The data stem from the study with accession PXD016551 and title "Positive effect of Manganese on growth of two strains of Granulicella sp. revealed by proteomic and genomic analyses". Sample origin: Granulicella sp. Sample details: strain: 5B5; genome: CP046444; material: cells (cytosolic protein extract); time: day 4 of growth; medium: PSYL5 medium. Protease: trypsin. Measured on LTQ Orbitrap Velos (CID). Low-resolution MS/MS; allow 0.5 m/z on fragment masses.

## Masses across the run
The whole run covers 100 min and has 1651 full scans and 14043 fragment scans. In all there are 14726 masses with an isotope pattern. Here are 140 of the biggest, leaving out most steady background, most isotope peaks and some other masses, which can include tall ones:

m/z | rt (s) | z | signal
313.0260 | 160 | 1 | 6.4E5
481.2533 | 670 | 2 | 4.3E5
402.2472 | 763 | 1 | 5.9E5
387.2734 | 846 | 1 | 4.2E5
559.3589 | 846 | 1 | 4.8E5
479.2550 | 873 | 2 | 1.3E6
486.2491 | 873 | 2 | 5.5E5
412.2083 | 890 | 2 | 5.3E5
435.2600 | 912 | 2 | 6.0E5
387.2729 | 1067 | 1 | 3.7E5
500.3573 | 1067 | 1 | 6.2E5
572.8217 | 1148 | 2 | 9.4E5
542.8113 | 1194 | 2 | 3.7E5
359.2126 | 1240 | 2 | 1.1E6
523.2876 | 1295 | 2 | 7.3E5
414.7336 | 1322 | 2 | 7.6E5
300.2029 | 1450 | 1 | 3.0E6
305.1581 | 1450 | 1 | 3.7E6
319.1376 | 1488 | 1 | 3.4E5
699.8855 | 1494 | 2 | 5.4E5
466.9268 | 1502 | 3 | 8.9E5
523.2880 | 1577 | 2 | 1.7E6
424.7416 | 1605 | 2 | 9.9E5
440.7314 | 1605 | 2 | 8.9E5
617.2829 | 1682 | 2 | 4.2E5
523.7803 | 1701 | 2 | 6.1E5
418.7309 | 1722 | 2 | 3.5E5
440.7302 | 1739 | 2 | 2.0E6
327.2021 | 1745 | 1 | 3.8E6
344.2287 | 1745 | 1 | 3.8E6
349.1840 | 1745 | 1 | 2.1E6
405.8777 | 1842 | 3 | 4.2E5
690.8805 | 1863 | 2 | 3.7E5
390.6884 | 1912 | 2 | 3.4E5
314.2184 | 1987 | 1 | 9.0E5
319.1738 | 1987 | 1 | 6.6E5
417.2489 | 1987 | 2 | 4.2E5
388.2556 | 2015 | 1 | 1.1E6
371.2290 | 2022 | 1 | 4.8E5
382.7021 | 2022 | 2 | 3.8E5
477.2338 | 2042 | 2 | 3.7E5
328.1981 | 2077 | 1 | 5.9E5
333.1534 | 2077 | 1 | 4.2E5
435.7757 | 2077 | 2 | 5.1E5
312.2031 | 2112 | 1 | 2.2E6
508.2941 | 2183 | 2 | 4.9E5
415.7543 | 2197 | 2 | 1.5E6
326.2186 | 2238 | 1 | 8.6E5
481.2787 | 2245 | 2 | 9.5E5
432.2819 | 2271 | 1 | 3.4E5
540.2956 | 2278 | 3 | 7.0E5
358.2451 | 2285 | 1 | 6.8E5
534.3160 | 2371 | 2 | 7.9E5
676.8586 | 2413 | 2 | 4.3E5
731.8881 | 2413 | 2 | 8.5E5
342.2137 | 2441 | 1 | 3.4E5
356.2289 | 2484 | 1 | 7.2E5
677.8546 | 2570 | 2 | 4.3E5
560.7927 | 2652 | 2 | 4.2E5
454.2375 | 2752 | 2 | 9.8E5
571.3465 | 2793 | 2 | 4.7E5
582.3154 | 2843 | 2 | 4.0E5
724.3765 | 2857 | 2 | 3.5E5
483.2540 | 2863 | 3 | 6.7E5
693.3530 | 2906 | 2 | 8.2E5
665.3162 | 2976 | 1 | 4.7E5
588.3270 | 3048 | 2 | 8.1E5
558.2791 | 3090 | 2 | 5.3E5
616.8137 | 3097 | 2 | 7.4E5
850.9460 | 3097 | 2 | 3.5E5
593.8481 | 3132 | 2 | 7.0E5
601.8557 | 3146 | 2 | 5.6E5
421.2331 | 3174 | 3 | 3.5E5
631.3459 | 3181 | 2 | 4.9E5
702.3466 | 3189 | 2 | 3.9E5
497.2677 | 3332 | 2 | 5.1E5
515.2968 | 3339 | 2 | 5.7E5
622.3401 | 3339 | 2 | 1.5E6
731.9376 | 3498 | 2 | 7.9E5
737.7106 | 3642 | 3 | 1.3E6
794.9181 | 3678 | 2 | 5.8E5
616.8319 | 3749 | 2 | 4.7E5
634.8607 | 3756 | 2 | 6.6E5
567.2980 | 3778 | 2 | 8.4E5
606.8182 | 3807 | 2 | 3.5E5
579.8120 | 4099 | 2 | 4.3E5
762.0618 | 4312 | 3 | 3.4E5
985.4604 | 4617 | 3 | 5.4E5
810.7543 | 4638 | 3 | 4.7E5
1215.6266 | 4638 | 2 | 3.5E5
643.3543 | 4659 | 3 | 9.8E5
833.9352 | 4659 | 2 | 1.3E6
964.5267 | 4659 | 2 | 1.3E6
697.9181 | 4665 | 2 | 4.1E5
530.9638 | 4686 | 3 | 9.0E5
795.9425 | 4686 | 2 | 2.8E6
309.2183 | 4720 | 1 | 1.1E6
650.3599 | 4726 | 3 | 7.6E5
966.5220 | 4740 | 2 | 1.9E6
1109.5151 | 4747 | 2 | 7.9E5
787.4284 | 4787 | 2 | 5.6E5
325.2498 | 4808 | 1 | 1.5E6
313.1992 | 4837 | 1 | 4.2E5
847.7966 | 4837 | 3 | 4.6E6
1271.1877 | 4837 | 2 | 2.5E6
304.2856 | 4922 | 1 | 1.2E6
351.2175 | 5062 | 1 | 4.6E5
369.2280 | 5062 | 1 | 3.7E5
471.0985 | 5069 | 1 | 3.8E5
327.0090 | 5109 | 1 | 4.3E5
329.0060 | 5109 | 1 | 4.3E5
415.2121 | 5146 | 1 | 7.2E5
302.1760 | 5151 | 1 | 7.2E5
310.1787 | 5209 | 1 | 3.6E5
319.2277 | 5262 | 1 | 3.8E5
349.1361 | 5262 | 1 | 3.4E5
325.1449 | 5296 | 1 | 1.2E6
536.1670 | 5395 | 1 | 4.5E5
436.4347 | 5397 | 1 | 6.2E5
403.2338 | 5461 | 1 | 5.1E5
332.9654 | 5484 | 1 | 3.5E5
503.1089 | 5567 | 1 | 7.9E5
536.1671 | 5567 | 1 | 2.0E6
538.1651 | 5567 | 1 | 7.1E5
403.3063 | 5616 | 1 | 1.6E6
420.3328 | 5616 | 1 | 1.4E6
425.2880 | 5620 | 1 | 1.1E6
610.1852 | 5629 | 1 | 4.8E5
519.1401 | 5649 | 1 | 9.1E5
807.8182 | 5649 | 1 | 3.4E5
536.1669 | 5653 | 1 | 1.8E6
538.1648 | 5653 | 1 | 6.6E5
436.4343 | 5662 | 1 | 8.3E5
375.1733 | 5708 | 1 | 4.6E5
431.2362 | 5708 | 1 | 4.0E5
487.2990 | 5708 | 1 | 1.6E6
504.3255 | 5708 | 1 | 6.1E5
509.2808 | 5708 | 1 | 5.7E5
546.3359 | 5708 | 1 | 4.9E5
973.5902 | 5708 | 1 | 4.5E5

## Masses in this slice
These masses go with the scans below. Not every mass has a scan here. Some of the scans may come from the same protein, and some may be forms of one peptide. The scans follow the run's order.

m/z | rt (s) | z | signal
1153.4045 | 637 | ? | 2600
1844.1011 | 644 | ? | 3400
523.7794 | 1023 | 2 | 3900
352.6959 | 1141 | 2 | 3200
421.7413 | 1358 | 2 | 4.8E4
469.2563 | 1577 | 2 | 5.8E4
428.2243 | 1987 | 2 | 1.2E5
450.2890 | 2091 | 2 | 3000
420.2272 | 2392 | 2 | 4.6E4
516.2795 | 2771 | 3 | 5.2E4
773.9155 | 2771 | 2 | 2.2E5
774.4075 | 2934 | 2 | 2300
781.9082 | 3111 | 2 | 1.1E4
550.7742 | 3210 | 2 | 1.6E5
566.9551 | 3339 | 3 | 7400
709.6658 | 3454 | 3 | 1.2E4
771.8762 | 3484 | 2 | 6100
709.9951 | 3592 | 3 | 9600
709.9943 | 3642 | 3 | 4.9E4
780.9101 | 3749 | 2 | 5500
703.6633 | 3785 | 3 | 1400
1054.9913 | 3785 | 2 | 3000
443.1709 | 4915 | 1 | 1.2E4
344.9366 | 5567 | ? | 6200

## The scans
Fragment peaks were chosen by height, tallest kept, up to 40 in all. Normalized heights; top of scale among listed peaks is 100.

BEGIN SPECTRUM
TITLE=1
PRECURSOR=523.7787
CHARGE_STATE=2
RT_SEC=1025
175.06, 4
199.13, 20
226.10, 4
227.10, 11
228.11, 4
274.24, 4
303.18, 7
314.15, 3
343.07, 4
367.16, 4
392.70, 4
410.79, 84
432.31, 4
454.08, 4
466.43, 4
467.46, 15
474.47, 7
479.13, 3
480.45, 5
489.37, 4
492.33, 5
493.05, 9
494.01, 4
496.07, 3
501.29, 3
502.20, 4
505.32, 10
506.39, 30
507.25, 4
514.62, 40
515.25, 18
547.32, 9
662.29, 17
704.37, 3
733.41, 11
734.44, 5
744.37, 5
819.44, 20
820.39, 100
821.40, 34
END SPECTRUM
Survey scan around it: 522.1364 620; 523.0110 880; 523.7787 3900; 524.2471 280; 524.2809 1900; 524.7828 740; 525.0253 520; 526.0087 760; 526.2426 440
Assignment: LISADDEKR
Estimated probability: 99%
Also possible: none found
Annotated peaks: 175.06 y(1)+; 303.18 y(2)+; 432.31 y(3)+; 547.32 y(4)+; 274.24 y(4)++; 662.29 y(5)+; 733.41 y(6)+; 820.39 y(7)+; 410.79 y(7)++; 467.46 y(8)++; 227.10 b(2)+; 314.15 b(3)+; 744.37 b(7)+; 199.13 a(2)+; 514.62 p-H2O++; 734.44 y(6)+ M+1; 821.40 y(7)+ M+1

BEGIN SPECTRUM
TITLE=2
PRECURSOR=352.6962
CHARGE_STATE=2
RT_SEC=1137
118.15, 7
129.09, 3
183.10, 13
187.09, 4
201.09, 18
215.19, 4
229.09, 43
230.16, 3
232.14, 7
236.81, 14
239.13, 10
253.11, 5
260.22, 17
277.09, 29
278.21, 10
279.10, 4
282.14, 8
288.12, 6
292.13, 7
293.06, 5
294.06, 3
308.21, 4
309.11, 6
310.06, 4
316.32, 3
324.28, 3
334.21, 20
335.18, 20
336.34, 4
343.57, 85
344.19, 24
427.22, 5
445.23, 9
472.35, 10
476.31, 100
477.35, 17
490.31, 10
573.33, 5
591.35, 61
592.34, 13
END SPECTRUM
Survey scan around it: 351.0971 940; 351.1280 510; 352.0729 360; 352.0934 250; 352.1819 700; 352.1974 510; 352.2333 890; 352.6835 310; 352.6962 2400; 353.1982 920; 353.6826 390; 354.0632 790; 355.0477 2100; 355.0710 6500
Assignment: no peptide assigned

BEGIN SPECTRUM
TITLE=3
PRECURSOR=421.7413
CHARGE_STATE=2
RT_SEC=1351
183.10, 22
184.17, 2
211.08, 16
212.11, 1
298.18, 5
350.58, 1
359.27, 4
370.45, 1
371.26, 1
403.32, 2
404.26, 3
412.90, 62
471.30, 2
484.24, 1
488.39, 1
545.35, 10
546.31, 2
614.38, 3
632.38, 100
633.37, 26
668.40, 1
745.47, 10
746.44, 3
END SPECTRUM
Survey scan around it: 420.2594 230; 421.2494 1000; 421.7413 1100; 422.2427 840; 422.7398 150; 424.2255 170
Assignment: PLSGEAIR
Estimated probability: 99%
Also possible: none found
Annotated peaks: 359.27 y(3)+; 545.35 y(5)+; 632.38 y(6)+; 745.47 y(7)+; 211.08 b(2)+; 298.18 b(3)+; 484.24 b(5)+; 668.40 b(7)+; 614.38 y(6)-H2O+; 183.10 a(2)+; 412.90 p-H2O++; 546.31 y(5)+ M+1; 633.37 y(6)+ M+1; 746.44 y(7)+ M+1

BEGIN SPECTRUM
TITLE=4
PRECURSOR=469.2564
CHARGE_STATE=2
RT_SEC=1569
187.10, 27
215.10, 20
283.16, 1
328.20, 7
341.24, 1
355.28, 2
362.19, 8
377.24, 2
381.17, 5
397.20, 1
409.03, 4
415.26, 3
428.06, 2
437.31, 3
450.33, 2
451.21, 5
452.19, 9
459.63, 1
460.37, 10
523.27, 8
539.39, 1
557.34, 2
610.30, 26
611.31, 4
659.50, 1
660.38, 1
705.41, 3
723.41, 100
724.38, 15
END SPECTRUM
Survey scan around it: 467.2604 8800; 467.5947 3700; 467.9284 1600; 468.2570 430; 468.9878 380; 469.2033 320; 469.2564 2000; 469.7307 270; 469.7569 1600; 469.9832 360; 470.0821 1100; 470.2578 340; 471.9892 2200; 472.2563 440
Assignment: TILSAASM[Oxidation]K
Estimated probability: 99%
Also possible: none found
Annotated peaks: 381.17 y(3)+; 452.19 y(4)+; 523.27 y(5)+; 610.30 y(6)+; 723.41 y(7)+; 362.19 y(7)++; 215.10 b(2)+; 328.20 b(3)+; 415.26 b(4)+; 557.34 b(6)+; 705.41 y(7)-H2O+; 397.20 b(4)-H2O+; 187.10 a(2)+; 460.37 p-H2O++; 611.31 y(6)+ M+1; 724.38 y(7)+ M+1

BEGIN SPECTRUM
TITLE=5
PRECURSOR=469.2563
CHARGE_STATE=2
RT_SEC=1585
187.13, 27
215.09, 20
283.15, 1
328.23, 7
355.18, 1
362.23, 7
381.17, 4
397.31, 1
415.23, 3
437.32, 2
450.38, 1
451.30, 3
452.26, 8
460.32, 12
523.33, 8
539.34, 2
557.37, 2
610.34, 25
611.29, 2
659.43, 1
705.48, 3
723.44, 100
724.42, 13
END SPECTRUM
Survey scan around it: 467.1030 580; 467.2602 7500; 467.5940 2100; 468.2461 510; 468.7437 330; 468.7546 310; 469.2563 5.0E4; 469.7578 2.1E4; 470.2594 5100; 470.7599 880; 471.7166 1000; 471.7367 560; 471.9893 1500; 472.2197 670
The same precursor as scan 4 and at about the same time. Recurring here: scan 4's b(4)+, b(6)+, y(3)+, y(4)+, y(5)+, y(6)+, y(7)+ and y(7)++.
Assignment: TILSAASM[Oxidation]K
Estimated probability: 99%
Also possible: none found
Annotated peaks: 381.17 y(3)+; 452.26 y(4)+; 523.33 y(5)+; 610.34 y(6)+; 723.44 y(7)+; 362.23 y(7)++; 215.09 b(2)+; 328.23 b(3)+; 415.23 b(4)+; 557.37 b(6)+; 705.48 y(7)-H2O+; 397.31 b(4)-H2O+; 539.34 b(6)-H2O+; 187.13 a(2)+; 460.32 p-H2O++; 611.29 y(6)+ M+1; 724.42 y(7)+ M+1

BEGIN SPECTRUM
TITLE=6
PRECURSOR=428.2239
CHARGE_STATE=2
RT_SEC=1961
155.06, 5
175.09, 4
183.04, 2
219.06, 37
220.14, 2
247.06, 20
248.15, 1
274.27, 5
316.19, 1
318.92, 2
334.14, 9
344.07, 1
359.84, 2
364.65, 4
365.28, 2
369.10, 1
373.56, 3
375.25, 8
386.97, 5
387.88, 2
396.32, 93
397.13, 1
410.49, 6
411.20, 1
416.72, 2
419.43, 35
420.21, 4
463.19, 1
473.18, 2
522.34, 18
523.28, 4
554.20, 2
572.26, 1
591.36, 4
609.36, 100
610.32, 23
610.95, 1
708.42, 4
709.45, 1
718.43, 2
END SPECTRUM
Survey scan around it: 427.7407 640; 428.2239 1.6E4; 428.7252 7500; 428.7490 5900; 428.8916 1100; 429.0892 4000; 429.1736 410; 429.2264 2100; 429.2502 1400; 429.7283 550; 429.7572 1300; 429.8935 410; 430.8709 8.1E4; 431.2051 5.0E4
Assignment: M[Oxidation]VSFTVR
Estimated probability: 99%
Also possible: none found
Annotated peaks: 175.09 y(1)+; 274.27 y(2)+; 375.25 y(3)+; 522.34 y(4)+; 609.36 y(5)+; 708.42 y(6)+; 247.06 b(2)+; 334.14 b(3)+; 591.36 y(5)-H2O+; 219.06 a(2)+; 554.20 a(5)+; 419.43 p-H2O++; 523.28 y(4)+ M+1; 610.32 y(5)+ M+1; 709.45 y(6)+ M+1

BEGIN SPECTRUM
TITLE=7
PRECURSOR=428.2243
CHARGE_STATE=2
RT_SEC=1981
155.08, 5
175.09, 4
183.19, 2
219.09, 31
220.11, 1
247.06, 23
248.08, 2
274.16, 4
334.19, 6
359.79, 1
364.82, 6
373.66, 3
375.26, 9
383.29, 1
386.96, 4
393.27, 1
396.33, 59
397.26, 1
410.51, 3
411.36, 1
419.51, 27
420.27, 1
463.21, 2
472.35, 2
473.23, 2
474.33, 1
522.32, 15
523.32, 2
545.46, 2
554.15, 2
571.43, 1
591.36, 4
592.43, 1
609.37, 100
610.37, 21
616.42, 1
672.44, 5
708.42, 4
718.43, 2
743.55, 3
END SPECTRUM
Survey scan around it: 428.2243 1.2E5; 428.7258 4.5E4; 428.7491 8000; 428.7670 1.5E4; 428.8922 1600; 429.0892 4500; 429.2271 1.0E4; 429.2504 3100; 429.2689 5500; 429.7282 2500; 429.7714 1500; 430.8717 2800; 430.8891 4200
Same precursor as scan 6 and at about the same time. The peaks in common include scan 6's b(2)+, b(3)+, y(1)+, y(2)+, y(3)+, y(4)+, y(5)+ and y(6)+.
Assignment: M[Oxidation]VSFTVR
Estimated probability: 99%
Also possible: none found
Annotated peaks: 175.09 y(1)+; 274.16 y(2)+; 375.26 y(3)+; 522.32 y(4)+; 609.37 y(5)+; 708.42 y(6)+; 247.06 b(2)+; 334.19 b(3)+; 591.36 y(5)-H2O+; 219.09 a(2)+; 419.51 p-H2O++; 523.32 y(4)+ M+1; 610.37 y(5)+ M+1

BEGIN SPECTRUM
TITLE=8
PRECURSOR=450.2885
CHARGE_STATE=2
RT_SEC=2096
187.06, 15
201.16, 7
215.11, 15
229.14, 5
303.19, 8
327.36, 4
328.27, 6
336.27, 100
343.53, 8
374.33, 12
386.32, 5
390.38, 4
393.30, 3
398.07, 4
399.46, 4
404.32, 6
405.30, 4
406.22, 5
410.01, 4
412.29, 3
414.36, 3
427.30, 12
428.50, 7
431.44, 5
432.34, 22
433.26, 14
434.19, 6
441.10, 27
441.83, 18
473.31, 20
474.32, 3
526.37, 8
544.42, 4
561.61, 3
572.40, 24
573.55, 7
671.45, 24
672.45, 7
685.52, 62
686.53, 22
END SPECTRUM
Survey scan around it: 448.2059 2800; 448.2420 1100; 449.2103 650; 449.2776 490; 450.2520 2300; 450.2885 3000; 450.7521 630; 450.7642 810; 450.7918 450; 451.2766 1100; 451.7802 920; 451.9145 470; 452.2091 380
Assignment: TILVVAQR
Estimated probability: 95%
Also possible: none found
Annotated peaks: 303.19 y(2)+; 374.33 y(3)+; 473.31 y(4)+; 572.40 y(5)+; 685.52 y(6)+; 343.53 y(6)++; 215.11 b(2)+; 328.27 b(3)+; 427.30 b(4)+; 526.37 b(5)+; 187.06 a(2)+; 474.32 y(4)+ M+1; 573.55 y(5)+ M+1; 686.53 y(6)+ M+1

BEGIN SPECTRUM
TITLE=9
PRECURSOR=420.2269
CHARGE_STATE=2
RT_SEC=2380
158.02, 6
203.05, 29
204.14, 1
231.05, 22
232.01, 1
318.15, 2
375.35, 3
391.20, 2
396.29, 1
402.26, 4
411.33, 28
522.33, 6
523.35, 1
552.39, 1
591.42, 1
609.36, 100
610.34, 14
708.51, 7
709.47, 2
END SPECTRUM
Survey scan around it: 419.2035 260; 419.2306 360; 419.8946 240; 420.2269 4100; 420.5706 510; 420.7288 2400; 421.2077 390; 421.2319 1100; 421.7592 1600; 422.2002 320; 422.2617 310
Against scan 6, this peptide measures about 15.99 Da lighter. The peaks in common include that scan's y(3)+, y(4)+, y(5)+ and y(6)+. Shifted by that mass: scan 6's b(2)+ to 231.05, b(3)+ to 318.15.
Assignment: MVSFTVR
Estimated probability: 99%
Also possible: none found
Annotated peaks: 375.35 y(3)+; 522.33 y(4)+; 609.36 y(5)+; 708.51 y(6)+; 231.05 b(2)+; 318.15 b(3)+; 158.02 y(1)-NH3+; 203.05 a(2)+; 411.33 p-H2O++; 523.35 y(4)+ M+1; 610.34 y(5)+ M+1; 709.47 y(6)+ M+1

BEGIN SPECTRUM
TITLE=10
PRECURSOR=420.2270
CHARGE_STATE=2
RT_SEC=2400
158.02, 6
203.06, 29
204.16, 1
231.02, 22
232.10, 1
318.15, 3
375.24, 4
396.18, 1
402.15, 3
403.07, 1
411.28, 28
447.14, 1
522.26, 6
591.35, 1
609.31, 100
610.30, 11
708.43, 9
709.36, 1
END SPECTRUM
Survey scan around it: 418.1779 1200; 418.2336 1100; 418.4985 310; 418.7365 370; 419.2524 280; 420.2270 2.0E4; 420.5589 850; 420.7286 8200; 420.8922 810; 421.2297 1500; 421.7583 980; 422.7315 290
Same precursor as scan 9 and at about the same time. Shared peaks include scan 9's b(2)+, b(3)+, y(3)+, y(4)+, y(5)+ and y(6)+.
Assignment: MVSFTVR
Estimated probability: 99%
Also possible: none found
Annotated peaks: 375.24 y(3)+; 522.26 y(4)+; 609.31 y(5)+; 708.43 y(6)+; 231.02 b(2)+; 318.15 b(3)+; 158.02 y(1)-NH3+; 591.35 y(5)-H2O+; 203.06 a(2)+; 411.28 p-H2O++; 610.30 y(5)+ M+1; 709.36 y(6)+ M+1

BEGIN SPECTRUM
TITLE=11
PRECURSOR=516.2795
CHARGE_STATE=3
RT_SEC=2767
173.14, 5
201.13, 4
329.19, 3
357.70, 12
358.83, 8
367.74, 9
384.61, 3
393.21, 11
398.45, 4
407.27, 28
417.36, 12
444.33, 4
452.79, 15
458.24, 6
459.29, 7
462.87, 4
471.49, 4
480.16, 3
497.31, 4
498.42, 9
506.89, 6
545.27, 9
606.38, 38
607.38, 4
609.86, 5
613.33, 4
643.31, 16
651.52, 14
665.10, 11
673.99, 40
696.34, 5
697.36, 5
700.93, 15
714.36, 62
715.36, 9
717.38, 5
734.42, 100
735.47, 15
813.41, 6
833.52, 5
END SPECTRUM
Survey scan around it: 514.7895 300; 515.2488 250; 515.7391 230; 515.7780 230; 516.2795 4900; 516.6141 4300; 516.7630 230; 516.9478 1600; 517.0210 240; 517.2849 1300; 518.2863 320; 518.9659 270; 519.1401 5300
Assignment: SLQEGQAVQFNVVK
Estimated probability: 99%
Also possible: none found
Annotated peaks: 459.29 y(4)+; 606.38 y(5)+; 734.42 y(6)+; 367.74 y(6)++; 833.52 y(7)+; 417.36 y(7)++; 452.79 y(8)++; 609.86 y(11)++; 673.99 y(12)++; 201.13 b(2)+; 329.19 b(3)+; 458.24 b(4)+; 643.31 b(6)+; 714.36 b(7)+; 357.70 b(7)++; 813.41 b(8)+; 407.27 b(8)++; 471.49 b(9)++; 651.52 b(12)++; 700.93 b(13)++; 717.38 y(6)-NH3+; 665.10 y(12)-H2O++; 497.31 b(5)-H2O+; 696.34 b(7)-H2O+; 697.36 b(7)-NH3+; 545.27 y(10)++ or b(10)++; 607.38 y(5)+ M+1; 715.36 b(7)+ M+1; 735.47 y(6)+ M+1

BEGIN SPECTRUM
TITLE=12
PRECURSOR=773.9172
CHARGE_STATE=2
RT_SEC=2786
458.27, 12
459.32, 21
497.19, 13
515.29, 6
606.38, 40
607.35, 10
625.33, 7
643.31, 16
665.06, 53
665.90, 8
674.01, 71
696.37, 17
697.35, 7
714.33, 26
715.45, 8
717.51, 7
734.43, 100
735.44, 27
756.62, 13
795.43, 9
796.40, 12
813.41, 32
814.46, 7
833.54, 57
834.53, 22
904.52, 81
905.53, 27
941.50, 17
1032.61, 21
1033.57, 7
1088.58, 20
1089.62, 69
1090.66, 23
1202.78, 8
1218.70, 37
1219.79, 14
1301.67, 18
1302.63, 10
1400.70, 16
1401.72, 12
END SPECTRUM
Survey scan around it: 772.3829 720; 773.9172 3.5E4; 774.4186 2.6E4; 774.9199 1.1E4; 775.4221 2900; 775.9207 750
Same neutral mass as scan 11, in a different charge state and at about the same time. The peaks in common include that scan's b(6)+, b(7)+, b(8)+, y(4)+, y(5)+, y(6)+, y(7)+ and y(12)++.
Assignment: SLQEGQAVQFNVVK
Estimated probability: 99%
Also possible: none found
Annotated peaks: 459.32 y(4)+; 606.38 y(5)+; 734.43 y(6)+; 833.54 y(7)+; 904.52 y(8)+; 1032.61 y(9)+; 1089.62 y(10)+; 1218.70 y(11)+; 674.01 y(12)++; 458.27 b(4)+; 515.29 b(5)+; 643.31 b(6)+; 714.33 b(7)+; 813.41 b(8)+; 941.50 b(9)+; 1088.58 b(10)+; 1301.67 b(12)+; 1400.70 b(13)+; 717.51 y(6)-NH3+; 665.06 y(12)-H2O++; 497.19 b(5)-H2O+; 625.33 b(6)-H2O+; 696.37 b(7)-H2O+; 795.43 b(8)-H2O+; 796.40 b(8)-NH3+; 607.35 y(5)+ M+1; 715.45 b(7)+ M+1; 735.44 y(6)+ M+1; 814.46 b(8)+ M+1; 834.53 y(7)+ M+1; 905.53 y(8)+ M+1; 1033.57 y(9)+ M+1; 1090.66 y(10)+ M+1; 1219.79 y(11)+ M+1; 1302.63 b(12)+ M+1; 1401.72 b(13)+ M+1

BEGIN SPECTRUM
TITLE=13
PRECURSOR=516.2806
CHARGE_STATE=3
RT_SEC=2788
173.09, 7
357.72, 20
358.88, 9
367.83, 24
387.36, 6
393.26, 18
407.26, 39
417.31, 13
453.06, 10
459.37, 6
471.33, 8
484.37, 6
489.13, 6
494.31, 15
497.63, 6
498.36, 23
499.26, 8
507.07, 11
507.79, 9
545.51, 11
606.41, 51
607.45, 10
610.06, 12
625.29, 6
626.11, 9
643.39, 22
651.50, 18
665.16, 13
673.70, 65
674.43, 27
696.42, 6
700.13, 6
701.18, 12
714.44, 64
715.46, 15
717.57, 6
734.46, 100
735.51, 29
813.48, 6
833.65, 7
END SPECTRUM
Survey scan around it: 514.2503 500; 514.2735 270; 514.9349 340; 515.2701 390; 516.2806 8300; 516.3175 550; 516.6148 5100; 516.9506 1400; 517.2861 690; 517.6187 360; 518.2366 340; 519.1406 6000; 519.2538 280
The same neutral mass as scan 12, at another charge and at about the same time. Shared peaks include scan 12's b(6)+, b(7)+, b(8)+, y(4)+, y(5)+, y(6)+, y(7)+ and y(12)++.
Assignment: SLQEGQAVQFNVVK
Estimated probability: 99%
Also possible: none found
Annotated peaks: 459.37 y(4)+; 606.41 y(5)+; 734.46 y(6)+; 367.83 y(6)++; 833.65 y(7)+; 417.31 y(7)++; 453.06 y(8)++; 545.51 y(10)++; 610.06 y(11)++; 673.70 y(12)++; 643.39 b(6)+; 714.44 b(7)+; 357.72 b(7)++; 813.48 b(8)+; 407.26 b(8)++; 471.33 b(9)++; 651.50 b(12)++; 701.18 b(13)++; 717.57 y(6)-NH3+; 498.36 b(5)-NH3+; 625.29 b(6)-H2O+; 696.42 b(7)-H2O+; 499.26 b(5)-NH3+ M+1; 607.45 y(5)+ M+1; 715.46 b(7)+ M+1; 735.51 y(6)+ M+1

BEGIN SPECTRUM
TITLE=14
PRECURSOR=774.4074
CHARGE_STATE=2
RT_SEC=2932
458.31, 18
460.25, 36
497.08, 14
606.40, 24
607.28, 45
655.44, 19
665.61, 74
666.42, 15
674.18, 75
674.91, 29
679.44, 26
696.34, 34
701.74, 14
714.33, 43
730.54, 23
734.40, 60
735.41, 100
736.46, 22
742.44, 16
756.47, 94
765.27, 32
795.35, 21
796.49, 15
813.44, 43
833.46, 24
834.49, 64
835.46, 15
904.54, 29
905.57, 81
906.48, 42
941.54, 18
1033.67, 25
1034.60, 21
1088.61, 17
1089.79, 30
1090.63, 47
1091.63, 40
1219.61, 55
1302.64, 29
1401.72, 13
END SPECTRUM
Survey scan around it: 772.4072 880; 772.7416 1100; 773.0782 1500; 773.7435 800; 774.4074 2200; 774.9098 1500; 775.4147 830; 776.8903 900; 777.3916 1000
Compared with scan 12, this peptide measures about 0.98 Da heavier. Recurring here: that scan's b(4)+, b(7)+, b(8)+, b(9)+ and b(10)+.
Assignment: SLQEGQAVQFN[Deamidated]VVK
Estimated probability: 95%
Also possible: none found
Annotated peaks: 460.25 y(4)+; 607.28 y(5)+; 735.41 y(6)+; 834.49 y(7)+; 905.57 y(8)+; 1033.67 y(9)+; 1090.63 y(10)+; 1219.61 y(11)+; 458.31 b(4)+; 714.33 b(7)+; 813.44 b(8)+; 941.54 b(9)+; 1088.61 b(10)+; 1302.64 b(12)+; 1401.72 b(13)+; 696.34 b(7)-H2O+; 795.35 b(8)-H2O+; 765.27 p-H2O++; 736.46 y(6)+ M+1; 835.46 y(7)+ M+1; 906.48 y(8)+ M+1; 1091.63 y(10)+ M+1

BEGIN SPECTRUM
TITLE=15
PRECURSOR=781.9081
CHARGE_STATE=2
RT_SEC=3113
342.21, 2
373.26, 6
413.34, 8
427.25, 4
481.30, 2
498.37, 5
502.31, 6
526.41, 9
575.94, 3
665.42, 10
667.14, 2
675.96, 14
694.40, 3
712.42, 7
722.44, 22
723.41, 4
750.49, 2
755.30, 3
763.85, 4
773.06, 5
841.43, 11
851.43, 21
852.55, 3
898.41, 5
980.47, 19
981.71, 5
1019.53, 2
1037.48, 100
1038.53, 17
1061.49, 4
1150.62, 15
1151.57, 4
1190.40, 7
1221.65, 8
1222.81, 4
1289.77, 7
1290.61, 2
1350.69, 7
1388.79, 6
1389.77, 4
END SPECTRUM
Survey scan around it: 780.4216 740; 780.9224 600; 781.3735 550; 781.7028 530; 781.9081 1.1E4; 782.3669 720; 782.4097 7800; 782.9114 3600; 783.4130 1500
Assignment: LIN[Deamidated]AIGEEGYEVVR
Estimated probability: 95%
Also possible: none found
Annotated peaks: 373.26 y(3)+; 502.31 y(4)+; 665.42 y(5)+; 722.44 y(6)+; 851.43 y(7)+; 980.47 y(8)+; 1037.48 y(9)+; 1150.62 y(10)+; 575.94 y(10)++; 1221.65 y(11)+; 342.21 b(3)+; 413.34 b(4)+; 526.41 b(5)+; 712.42 b(7)+; 841.43 b(8)+; 898.41 b(9)+; 1061.49 b(10)+; 1289.77 b(12)+; 1388.79 b(13)+; 1019.53 y(9)-H2O+; 694.40 b(7)-H2O+; 498.37 a(5)+; 773.06 p-H2O++; 723.41 y(6)+ M+1; 852.55 y(7)+ M+1; 1038.53 y(9)+ M+1; 1151.57 y(10)+ M+1; 1222.81 y(11)+ M+1; 1290.61 b(12)+ M+1; 1389.77 b(13)+ M+1

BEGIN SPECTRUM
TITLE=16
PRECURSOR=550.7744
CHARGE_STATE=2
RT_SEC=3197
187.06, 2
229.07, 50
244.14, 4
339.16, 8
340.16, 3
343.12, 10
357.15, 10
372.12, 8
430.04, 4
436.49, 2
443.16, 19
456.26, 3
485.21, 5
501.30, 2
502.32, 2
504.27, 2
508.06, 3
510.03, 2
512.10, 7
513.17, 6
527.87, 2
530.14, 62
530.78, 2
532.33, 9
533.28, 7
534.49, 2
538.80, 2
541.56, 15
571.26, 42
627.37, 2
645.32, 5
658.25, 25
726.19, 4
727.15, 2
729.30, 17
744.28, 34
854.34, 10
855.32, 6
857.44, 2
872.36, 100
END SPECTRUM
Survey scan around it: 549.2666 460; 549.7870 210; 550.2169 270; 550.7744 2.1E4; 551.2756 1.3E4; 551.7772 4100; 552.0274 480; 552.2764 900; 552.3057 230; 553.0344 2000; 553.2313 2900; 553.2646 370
Assignment: GWQASDVQPL
Estimated probability: 99%
Also possible: none found
Annotated peaks: 229.07 y(2)+; 357.15 y(3)+; 456.26 y(4)+; 571.26 y(5)+; 658.25 y(6)+; 729.30 y(7)+; 857.44 y(8)+; 244.14 b(2)+; 372.12 b(3)+; 443.16 b(4)+; 530.14 b(5)+; 645.32 b(6)+; 744.28 b(7)+; 872.36 b(8)+; 339.16 y(3)-H2O+; 512.10 b(5)-H2O+; 726.19 b(7)-H2O+; 854.34 b(8)-H2O+; 541.56 p-H2O++; 727.15 b(7)-H2O+ M+1

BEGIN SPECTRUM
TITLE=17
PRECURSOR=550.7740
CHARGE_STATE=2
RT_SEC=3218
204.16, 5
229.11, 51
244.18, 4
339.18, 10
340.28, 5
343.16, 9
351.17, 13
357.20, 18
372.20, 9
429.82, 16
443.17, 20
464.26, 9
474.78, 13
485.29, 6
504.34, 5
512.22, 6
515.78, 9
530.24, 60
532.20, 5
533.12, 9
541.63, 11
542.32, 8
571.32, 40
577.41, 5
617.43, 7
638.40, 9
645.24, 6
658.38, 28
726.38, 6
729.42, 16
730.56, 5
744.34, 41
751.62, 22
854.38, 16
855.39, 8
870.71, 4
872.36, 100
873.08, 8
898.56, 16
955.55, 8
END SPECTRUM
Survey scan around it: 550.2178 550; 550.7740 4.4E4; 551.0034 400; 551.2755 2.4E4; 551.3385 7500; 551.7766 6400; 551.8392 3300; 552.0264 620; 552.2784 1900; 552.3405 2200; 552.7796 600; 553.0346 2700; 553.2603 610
Same precursor as scan 16 and at about the same time. Shared peaks include that scan's b(6)+, b(7)+, b(8)+, y(2)+, y(3)+, y(5)+, y(6)+ and y(7)+.
Assignment: GWQASDVQPL
Estimated probability: 99%
Also possible: none found
Annotated peaks: 229.11 y(2)+; 357.20 y(3)+; 571.32 y(5)+; 658.38 y(6)+; 729.42 y(7)+; 244.18 b(2)+; 372.20 b(3)+; 443.17 b(4)+; 530.24 b(5)+; 645.24 b(6)+; 744.34 b(7)+; 872.36 b(8)+; 339.18 y(3)-H2O+; 512.22 b(5)-H2O+; 726.38 b(7)-H2O+; 854.38 b(8)-H2O+; 541.63 p-H2O++; 730.56 y(7)+ M+1

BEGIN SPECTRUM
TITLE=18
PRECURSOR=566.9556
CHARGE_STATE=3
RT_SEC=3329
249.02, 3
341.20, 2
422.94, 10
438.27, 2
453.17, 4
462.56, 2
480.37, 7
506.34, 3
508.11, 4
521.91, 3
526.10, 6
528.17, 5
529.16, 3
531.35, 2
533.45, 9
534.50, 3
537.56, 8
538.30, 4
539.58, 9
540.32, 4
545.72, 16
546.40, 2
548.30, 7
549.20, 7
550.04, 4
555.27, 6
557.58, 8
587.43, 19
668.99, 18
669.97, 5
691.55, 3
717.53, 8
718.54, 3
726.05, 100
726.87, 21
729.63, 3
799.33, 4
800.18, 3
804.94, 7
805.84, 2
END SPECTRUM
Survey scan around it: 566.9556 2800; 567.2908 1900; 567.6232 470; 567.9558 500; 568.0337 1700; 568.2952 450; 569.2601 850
Assignment: TM[Oxidation]NYVDDISVTLRR
Estimated probability: 99%
Also possible: none found
Annotated peaks: 422.94 y(7)++; 480.37 y(8)++; 587.43 y(10)++; 668.99 y(11)++; 726.05 y(12)++; 533.45 y(13)+++; 249.02 b(2)+; 526.10 b(4)+

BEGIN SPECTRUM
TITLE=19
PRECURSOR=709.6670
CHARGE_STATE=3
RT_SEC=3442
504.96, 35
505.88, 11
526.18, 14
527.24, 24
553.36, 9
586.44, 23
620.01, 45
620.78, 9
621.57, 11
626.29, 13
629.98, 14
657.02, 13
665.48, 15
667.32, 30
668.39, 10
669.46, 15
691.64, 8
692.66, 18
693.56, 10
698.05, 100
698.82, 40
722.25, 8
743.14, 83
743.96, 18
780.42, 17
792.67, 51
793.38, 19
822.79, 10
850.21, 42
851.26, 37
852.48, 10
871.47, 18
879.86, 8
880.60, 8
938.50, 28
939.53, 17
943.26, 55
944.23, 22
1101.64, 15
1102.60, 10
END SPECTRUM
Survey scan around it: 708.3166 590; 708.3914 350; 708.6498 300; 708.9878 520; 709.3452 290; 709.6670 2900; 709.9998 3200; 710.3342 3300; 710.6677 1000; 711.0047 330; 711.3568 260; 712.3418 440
Assignment: QNGEDVFVHYSAINSN[Deamidated]GFK
Estimated probability: 90%
Also possible: QNGEDVFVHYSAIN[Deamidated]SNGFK - 5%
Positional isomers that this scan does not fully resolve.
Annotated peaks (top candidate): 553.36 y(5)+; 667.32 y(6)+; 780.42 y(7)+; 938.50 y(9)+; 1101.64 y(10)+; 620.01 y(11)++; 669.46 y(12)++; 743.14 y(13)++; 792.67 y(14)++; 850.21 y(15)++; 943.26 y(17)++; 526.18 b(5)-H2O+; 527.24 b(5)-NH3+; 626.29 b(6)-NH3+; 871.47 b(8)-H2O+; 504.96 b(9)-H2O++; 586.44 b(10)-H2O++; 629.98 b(11)-H2O++; 665.48 b(12)-H2O++; 879.86 b(16)-H2O++; 668.39 y(6)+ M+1; 939.53 y(9)+ M+1; 1102.60 y(10)+ M+1

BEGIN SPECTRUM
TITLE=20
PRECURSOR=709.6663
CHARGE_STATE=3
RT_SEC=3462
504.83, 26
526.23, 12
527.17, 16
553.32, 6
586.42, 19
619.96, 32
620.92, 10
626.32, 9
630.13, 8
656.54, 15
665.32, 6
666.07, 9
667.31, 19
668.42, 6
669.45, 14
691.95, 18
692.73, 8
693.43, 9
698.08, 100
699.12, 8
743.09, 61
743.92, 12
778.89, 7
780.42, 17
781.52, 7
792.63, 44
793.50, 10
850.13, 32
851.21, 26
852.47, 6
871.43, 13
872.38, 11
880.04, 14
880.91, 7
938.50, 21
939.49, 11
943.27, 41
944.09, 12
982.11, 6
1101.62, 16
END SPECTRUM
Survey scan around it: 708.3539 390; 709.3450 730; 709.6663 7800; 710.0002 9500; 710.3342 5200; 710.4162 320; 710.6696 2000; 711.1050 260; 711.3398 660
Same precursor as scan 19 and at about the same time. Shared peaks include that scan's y(9)+, y(10)+, y(11)++, y(12)++, y(13)++, y(14)++, y(15)++ and y(17)++.
Assignment: QNGEDVFVHYSAINSN[Deamidated]GFK
Estimated probability: 90%
Also possible: none found
Annotated peaks: 553.32 y(5)+; 667.31 y(6)+; 780.42 y(7)+; 938.50 y(9)+; 1101.62 y(10)+; 619.96 y(11)++; 669.45 y(12)++; 743.09 y(13)++; 792.63 y(14)++; 850.13 y(15)++; 943.27 y(17)++; 526.23 b(5)-H2O+; 527.17 b(5)-NH3+; 626.32 b(6)-NH3+; 871.43 b(8)-H2O+; 504.83 b(9)-H2O++; 586.42 b(10)-H2O++; 665.32 b(12)-H2O++; 778.89 b(14)-H2O++; 880.04 b(16)-H2O++; 982.11 b(18)-H2O++; 668.42 y(6)+ M+1; 781.52 y(7)+ M+1; 939.49 y(9)+ M+1

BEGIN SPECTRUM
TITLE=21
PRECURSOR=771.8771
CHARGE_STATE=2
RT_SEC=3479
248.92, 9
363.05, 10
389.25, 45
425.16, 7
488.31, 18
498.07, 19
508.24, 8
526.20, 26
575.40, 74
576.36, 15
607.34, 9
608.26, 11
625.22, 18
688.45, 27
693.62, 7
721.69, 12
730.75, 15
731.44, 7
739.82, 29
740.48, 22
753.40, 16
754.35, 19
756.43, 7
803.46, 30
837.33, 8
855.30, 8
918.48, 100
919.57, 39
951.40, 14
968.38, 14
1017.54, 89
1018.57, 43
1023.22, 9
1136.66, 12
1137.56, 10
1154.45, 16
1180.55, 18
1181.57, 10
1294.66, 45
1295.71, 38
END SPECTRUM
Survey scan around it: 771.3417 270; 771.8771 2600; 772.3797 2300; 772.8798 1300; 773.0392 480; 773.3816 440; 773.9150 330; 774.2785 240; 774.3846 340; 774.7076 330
Assignment: TM[Oxidation]NYVDDISVTLR
Estimated probability: 99%
Also possible: none found
Annotated peaks: 389.25 y(3)+; 488.31 y(4)+; 575.40 y(5)+; 688.45 y(6)+; 803.46 y(7)+; 918.48 y(8)+; 1017.54 y(9)+; 1180.55 y(10)+; 1294.66 y(11)+; 721.69 y(12)++; 363.05 b(3)+; 526.20 b(4)+; 625.22 b(5)+; 855.30 b(7)+; 968.38 b(8)+; 1154.45 b(10)+; 508.24 b(4)-H2O+; 607.34 b(5)-H2O+; 608.26 b(5)-NH3+; 837.33 b(7)-H2O+; 951.40 b(8)-NH3+; 576.36 y(5)+ M+1; 919.57 y(8)+ M+1; 1018.57 y(9)+ M+1; 1181.57 y(10)+ M+1; 1295.71 y(11)+ M+1

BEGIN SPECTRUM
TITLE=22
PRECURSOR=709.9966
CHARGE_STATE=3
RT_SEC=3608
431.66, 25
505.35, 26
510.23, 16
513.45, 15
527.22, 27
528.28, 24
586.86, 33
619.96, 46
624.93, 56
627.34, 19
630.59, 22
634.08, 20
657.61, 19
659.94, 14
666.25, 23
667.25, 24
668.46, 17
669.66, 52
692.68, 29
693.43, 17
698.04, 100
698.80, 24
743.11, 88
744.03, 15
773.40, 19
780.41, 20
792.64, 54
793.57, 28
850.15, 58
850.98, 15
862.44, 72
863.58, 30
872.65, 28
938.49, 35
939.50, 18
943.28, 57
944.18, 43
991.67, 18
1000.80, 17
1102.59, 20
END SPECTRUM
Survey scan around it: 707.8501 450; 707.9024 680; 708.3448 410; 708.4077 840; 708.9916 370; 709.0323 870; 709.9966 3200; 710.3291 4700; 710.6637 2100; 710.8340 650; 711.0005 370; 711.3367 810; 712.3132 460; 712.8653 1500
Relative to scan 19, this peptide measures about 0.99 Da heavier. The peaks in common include scan 19's y(7)+, y(9)+, y(11)++, y(12)++, y(13)++, y(14)++, y(15)++ and y(17)++.
Assignment: QN[Deamidated]GEDVFVHYSAINSN[Deamidated]GFK
Estimated probability: 60%
Also possible: QN[Deamidated]GEDVFVHYSAIN[Deamidated]SNGFK - 15%; something else - 25%
Positional isomers that this scan does not fully resolve.
Annotated peaks (top candidate): 667.25 y(6)+; 780.41 y(7)+; 938.49 y(9)+; 619.96 y(11)++; 669.66 y(12)++; 743.11 y(13)++; 792.64 y(14)++; 850.15 y(15)++; 943.28 y(17)++; 1000.80 y(18)++; 527.22 b(5)-H2O+; 773.40 b(7)-H2O+; 505.35 b(9)-H2O++; 586.86 b(10)-H2O++; 991.67 b(18)++ or y(18)-H2O++; 939.50 y(9)+ M+1

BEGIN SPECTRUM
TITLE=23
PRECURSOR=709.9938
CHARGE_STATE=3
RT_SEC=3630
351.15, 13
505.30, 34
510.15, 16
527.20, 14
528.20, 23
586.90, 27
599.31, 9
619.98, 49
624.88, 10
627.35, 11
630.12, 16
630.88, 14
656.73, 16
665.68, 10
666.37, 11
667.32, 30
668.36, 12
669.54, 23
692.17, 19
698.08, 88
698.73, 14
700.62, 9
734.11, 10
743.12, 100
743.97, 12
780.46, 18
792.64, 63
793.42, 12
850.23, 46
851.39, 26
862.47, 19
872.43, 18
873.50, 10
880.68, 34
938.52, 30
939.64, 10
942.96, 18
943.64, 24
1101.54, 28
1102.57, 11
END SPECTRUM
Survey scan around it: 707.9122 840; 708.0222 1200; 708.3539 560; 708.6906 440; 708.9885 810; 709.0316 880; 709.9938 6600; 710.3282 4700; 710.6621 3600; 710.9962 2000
Compared with scan 19, this peptide measures about 0.98 Da heavier. The peaks in common include that scan's y(9)+, y(10)+, y(11)++, y(12)++, y(13)++, y(14)++, y(15)++ and y(17)++.
Assignment: QN[Deamidated]GEDVFVHYSAINSN[Deamidated]GFK
Estimated probability: 85%
Also possible: QN[Deamidated]GEDVFVHYSAIN[Deamidated]SNGFK - 10%
Positional isomers that this scan does not fully resolve.
Annotated peaks (top candidate): 351.15 y(3)+; 667.32 y(6)+; 780.46 y(7)+; 938.52 y(9)+; 1101.54 y(10)+; 619.98 y(11)++; 669.54 y(12)++; 743.12 y(13)++; 792.64 y(14)++; 850.23 y(15)++; 942.96 y(17)++; 527.20 b(5)-H2O+; 528.20 b(5)-NH3+; 872.43 b(8)-H2O+; 505.30 b(9)-H2O++; 586.90 b(10)-H2O++; 880.68 b(16)-H2O++; 668.36 y(6)+ M+1; 873.50 b(8)-H2O+ M+1; 939.64 y(9)+ M+1; 1102.57 y(10)+ M+1

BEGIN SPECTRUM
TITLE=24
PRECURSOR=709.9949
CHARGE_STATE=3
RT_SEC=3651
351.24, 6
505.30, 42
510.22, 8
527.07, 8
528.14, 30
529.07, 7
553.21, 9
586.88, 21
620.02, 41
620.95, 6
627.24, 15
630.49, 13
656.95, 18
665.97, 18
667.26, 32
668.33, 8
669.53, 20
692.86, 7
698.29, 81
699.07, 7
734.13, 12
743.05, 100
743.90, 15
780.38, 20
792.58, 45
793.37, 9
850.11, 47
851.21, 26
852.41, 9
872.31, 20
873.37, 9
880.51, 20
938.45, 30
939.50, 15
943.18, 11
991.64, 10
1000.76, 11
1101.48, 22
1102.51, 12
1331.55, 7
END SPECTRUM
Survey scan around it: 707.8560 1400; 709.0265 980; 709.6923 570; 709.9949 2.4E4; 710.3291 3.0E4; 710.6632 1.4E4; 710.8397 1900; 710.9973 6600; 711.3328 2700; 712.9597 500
The same precursor as scan 23 and at about the same time. Shared peaks include that scan's y(9)+, y(10)+, y(11)++, y(12)++, y(13)++, y(14)++, y(15)++ and y(17)++.
Assignment: QN[Deamidated]GEDVFVHYSAINSN[Deamidated]GFK
Estimated probability: 90%
Also possible: none found
Annotated peaks: 351.24 y(3)+; 553.21 y(5)+; 667.26 y(6)+; 780.38 y(7)+; 938.45 y(9)+; 1101.48 y(10)+; 620.02 y(11)++; 669.53 y(12)++; 743.05 y(13)++; 792.58 y(14)++; 850.11 y(15)++; 943.18 y(17)++; 1000.76 y(18)++; 527.07 b(5)-H2O+; 528.14 b(5)-NH3+; 627.24 b(6)-NH3+; 872.31 b(8)-H2O+; 505.30 b(9)-H2O++; 586.88 b(10)-H2O++; 630.49 b(11)-H2O++; 1331.55 b(12)-NH3+; 665.97 b(12)-H2O++; 880.51 b(16)-H2O++; 991.64 b(18)++ or y(18)-H2O++; 529.07 b(5)-NH3+ M+1; 668.33 y(6)+ M+1; 939.50 y(9)+ M+1; 1102.51 y(10)+ M+1

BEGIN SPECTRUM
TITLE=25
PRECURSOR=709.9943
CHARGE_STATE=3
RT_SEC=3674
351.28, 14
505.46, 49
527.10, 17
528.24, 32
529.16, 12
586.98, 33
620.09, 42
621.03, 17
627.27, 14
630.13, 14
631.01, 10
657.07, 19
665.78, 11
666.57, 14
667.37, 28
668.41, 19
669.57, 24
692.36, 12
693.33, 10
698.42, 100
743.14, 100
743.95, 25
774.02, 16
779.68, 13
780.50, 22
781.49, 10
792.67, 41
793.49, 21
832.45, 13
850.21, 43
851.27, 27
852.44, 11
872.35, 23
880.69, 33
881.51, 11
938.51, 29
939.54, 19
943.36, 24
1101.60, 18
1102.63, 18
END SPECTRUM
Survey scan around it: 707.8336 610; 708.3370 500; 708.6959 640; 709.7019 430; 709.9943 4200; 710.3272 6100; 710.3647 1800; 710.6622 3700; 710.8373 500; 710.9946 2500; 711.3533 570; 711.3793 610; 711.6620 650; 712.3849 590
The same precursor as scan 23. Recurring here: that scan's y(9)+, y(10)+, y(11)++, y(12)++, y(13)++, y(14)++, y(15)++ and y(17)++.
Assignment: QN[Deamidated]GEDVFVHYSAINSN[Deamidated]GFK
Estimated probability: 75%
Also possible: QN[Deamidated]GEDVFVHYSAIN[Deamidated]SNGFK - 15%
Positional isomers that this scan does not fully resolve.
Annotated peaks (top candidate): 351.28 y(3)+; 667.37 y(6)+; 780.50 y(7)+; 938.51 y(9)+; 1101.60 y(10)+; 620.09 y(11)++; 669.57 y(12)++; 743.14 y(13)++; 792.67 y(14)++; 850.21 y(15)++; 943.36 y(17)++; 528.24 b(5)-NH3+; 627.27 b(6)-NH3+; 872.35 b(8)-H2O+; 505.46 b(9)-H2O++; 586.98 b(10)-H2O++; 880.69 b(16)-H2O++; 529.16 b(5)-NH3+ M+1; 781.49 y(7)+ M+1; 939.54 y(9)+ M+1

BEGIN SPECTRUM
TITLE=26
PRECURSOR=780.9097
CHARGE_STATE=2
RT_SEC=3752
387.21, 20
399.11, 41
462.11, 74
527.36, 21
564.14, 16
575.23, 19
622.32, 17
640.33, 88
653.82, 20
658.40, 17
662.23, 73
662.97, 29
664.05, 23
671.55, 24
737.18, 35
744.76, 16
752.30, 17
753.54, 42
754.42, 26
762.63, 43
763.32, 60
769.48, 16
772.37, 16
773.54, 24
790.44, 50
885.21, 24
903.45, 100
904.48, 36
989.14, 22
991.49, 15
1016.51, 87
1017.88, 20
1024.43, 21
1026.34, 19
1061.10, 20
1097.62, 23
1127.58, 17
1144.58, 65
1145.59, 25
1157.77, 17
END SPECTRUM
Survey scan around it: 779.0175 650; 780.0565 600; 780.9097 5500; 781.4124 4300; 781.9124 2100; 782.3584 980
Assignment: not identified

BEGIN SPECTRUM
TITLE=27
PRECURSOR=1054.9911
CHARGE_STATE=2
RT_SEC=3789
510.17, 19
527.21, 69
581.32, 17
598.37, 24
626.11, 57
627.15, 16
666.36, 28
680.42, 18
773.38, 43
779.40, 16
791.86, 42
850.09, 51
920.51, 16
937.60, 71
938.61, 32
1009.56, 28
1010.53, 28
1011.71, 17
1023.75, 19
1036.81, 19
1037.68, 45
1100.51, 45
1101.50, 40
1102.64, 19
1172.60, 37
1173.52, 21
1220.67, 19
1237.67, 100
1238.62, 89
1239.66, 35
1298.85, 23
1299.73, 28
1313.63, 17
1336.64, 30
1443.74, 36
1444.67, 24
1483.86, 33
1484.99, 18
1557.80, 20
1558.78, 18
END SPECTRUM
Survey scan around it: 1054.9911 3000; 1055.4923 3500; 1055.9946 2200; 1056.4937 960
Assignment: [Gln->pyro-Glu]-QNGEDVFVHYSAINSNGFK
Estimated probability: 99%
Also possible: none found
Annotated peaks: 666.36 y(6)+; 779.40 y(7)+; 937.60 y(9)+; 1100.51 y(10)+; 1237.67 y(11)+; 1336.64 y(12)+; 1483.86 y(13)+; 791.86 y(14)++; 527.21 b(5)+; 626.11 b(6)+; 773.38 b(7)+; 1009.56 b(9)+; 1172.60 b(10)+; 1443.74 b(13)+; 1557.80 b(14)+; 920.51 y(9)-NH3+; 1220.67 y(11)-NH3+; 510.17 b(5)-NH3+; 1313.63 b(12)-NH3+; 598.37 a(6)+; 627.15 b(6)+ M+1; 938.61 y(9)+ M+1; 1101.50 y(10)+ M+1; 1173.52 b(10)+ M+1; 1238.62 y(11)+ M+1; 1444.67 b(13)+ M+1; 1484.99 y(13)+ M+1; 1558.78 b(14)+ M+1

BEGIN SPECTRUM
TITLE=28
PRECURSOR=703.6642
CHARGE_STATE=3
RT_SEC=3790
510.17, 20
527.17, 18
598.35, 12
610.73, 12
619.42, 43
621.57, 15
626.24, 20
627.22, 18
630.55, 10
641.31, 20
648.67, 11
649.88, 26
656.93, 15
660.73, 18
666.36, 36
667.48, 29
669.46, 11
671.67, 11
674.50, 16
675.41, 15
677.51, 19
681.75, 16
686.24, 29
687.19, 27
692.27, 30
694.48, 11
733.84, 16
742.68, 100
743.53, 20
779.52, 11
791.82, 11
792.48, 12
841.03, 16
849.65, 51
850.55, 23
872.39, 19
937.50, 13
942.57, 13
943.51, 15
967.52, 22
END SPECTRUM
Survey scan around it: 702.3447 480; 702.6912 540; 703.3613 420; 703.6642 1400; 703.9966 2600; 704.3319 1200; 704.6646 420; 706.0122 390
Same neutral mass as scan 27, in a different charge state and at about the same time. Recurring here: that scan's b(5)+, b(6)+, y(6)+, y(9)+ and y(14)++.
Assignment: [Gln->pyro-Glu]-QNGEDVFVHYSAINSNGFK
Estimated probability: 99%
Also possible: none found
Annotated peaks: 666.36 y(6)+; 937.50 y(9)+; 619.42 y(11)++; 742.68 y(13)++; 791.82 y(14)++; 849.65 y(15)++; 942.57 y(17)++; 527.17 b(5)+; 626.24 b(6)+; 872.39 b(8)+; 630.55 b(11)++; 510.17 b(5)-NH3+; 779.52 b(14)++ or y(7)+

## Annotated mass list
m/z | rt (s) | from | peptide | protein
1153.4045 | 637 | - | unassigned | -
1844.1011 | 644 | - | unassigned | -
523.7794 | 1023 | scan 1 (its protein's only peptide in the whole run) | LISADDEKR | frr (rests on one peptide)
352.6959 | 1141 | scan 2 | unassigned | -
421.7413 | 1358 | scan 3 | PLSGEAIR | Uncharacterized protein (A0A7W7ZGS1)
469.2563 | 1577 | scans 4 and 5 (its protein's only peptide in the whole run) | TILSAASM[Oxidation]K | khpA (rests on one peptide)
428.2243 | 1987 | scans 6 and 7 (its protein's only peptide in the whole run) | M[Oxidation]VSFTVR | Quinol monooxygenase YgiN (A0A7W7ZEP2) (rests on one peptide)
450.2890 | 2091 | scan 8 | TILVVAQR | lon
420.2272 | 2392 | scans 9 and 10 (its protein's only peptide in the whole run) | MVSFTVR | Quinol monooxygenase YgiN (A0A7W7ZEP2) (rests on one peptide)
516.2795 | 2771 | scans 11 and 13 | SLQEGQAVQFNVVK | CspA family cold shock protein (A0A7W7ZB50)
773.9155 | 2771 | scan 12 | SLQEGQAVQFNVVK | CspA family cold shock protein (A0A7W7ZB50)
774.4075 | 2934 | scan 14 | SLQEGQAVQFN[Deamidated]VVK | CspA family cold shock protein (A0A7W7ZB50)
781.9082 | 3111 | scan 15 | LIN[Deamidated]AIGEEGYEVVR | Arginine decarboxylase (A0A7W7ZDP8)
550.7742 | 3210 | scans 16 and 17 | GWQASDVQPL | CspA family cold shock protein (A0A7W7ZB50)
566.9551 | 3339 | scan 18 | TM[Oxidation]NYVDDISVTLRR | Uncharacterized protein (A0A7W7ZGS1)
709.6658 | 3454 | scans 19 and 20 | QNGEDVFVHYSAINSN[Deamidated]GFK | CspA family cold shock protein (A0A7W7ZB50)
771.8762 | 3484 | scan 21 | TM[Oxidation]NYVDDISVTLR | Uncharacterized protein (A0A7W7ZGS1)
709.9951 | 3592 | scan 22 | QN[Deamidated]GEDVFVHYSAINSN[Deamidated]GFK (uncertain) | CspA family cold shock protein (A0A7W7ZB50), if the peptide is right
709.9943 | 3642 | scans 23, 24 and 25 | QN[Deamidated]GEDVFVHYSAINSN[Deamidated]GFK | CspA family cold shock protein (A0A7W7ZB50)
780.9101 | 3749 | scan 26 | unassigned | -
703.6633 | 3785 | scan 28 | [Gln->pyro-Glu]-QNGEDVFVHYSAINSNGFK | CspA family cold shock protein (A0A7W7ZB50)
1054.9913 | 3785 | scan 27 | [Gln->pyro-Glu]-QNGEDVFVHYSAINSNGFK | CspA family cold shock protein (A0A7W7ZB50)
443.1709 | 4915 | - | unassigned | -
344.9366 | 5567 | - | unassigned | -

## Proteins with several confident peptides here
- Scans 3, 18 and 21: 3 peptides of Uncharacterized protein (HDF16_004273, A0A7W7ZGS1, Granulicella aggregans). These scans cover residues 2-23 of its 61 residues.
- Scans 11, 12, 13, 14, 16, 17, 19, 20, 23, 24, 25, 27 and 28: 3 peptides of CspA family cold shock protein (HDF16_001346, A0A7W7ZB50, Granulicella aggregans). These scans cover residues 21-53 and 57-66 of its 66 residues. Scan 22 may belong here too.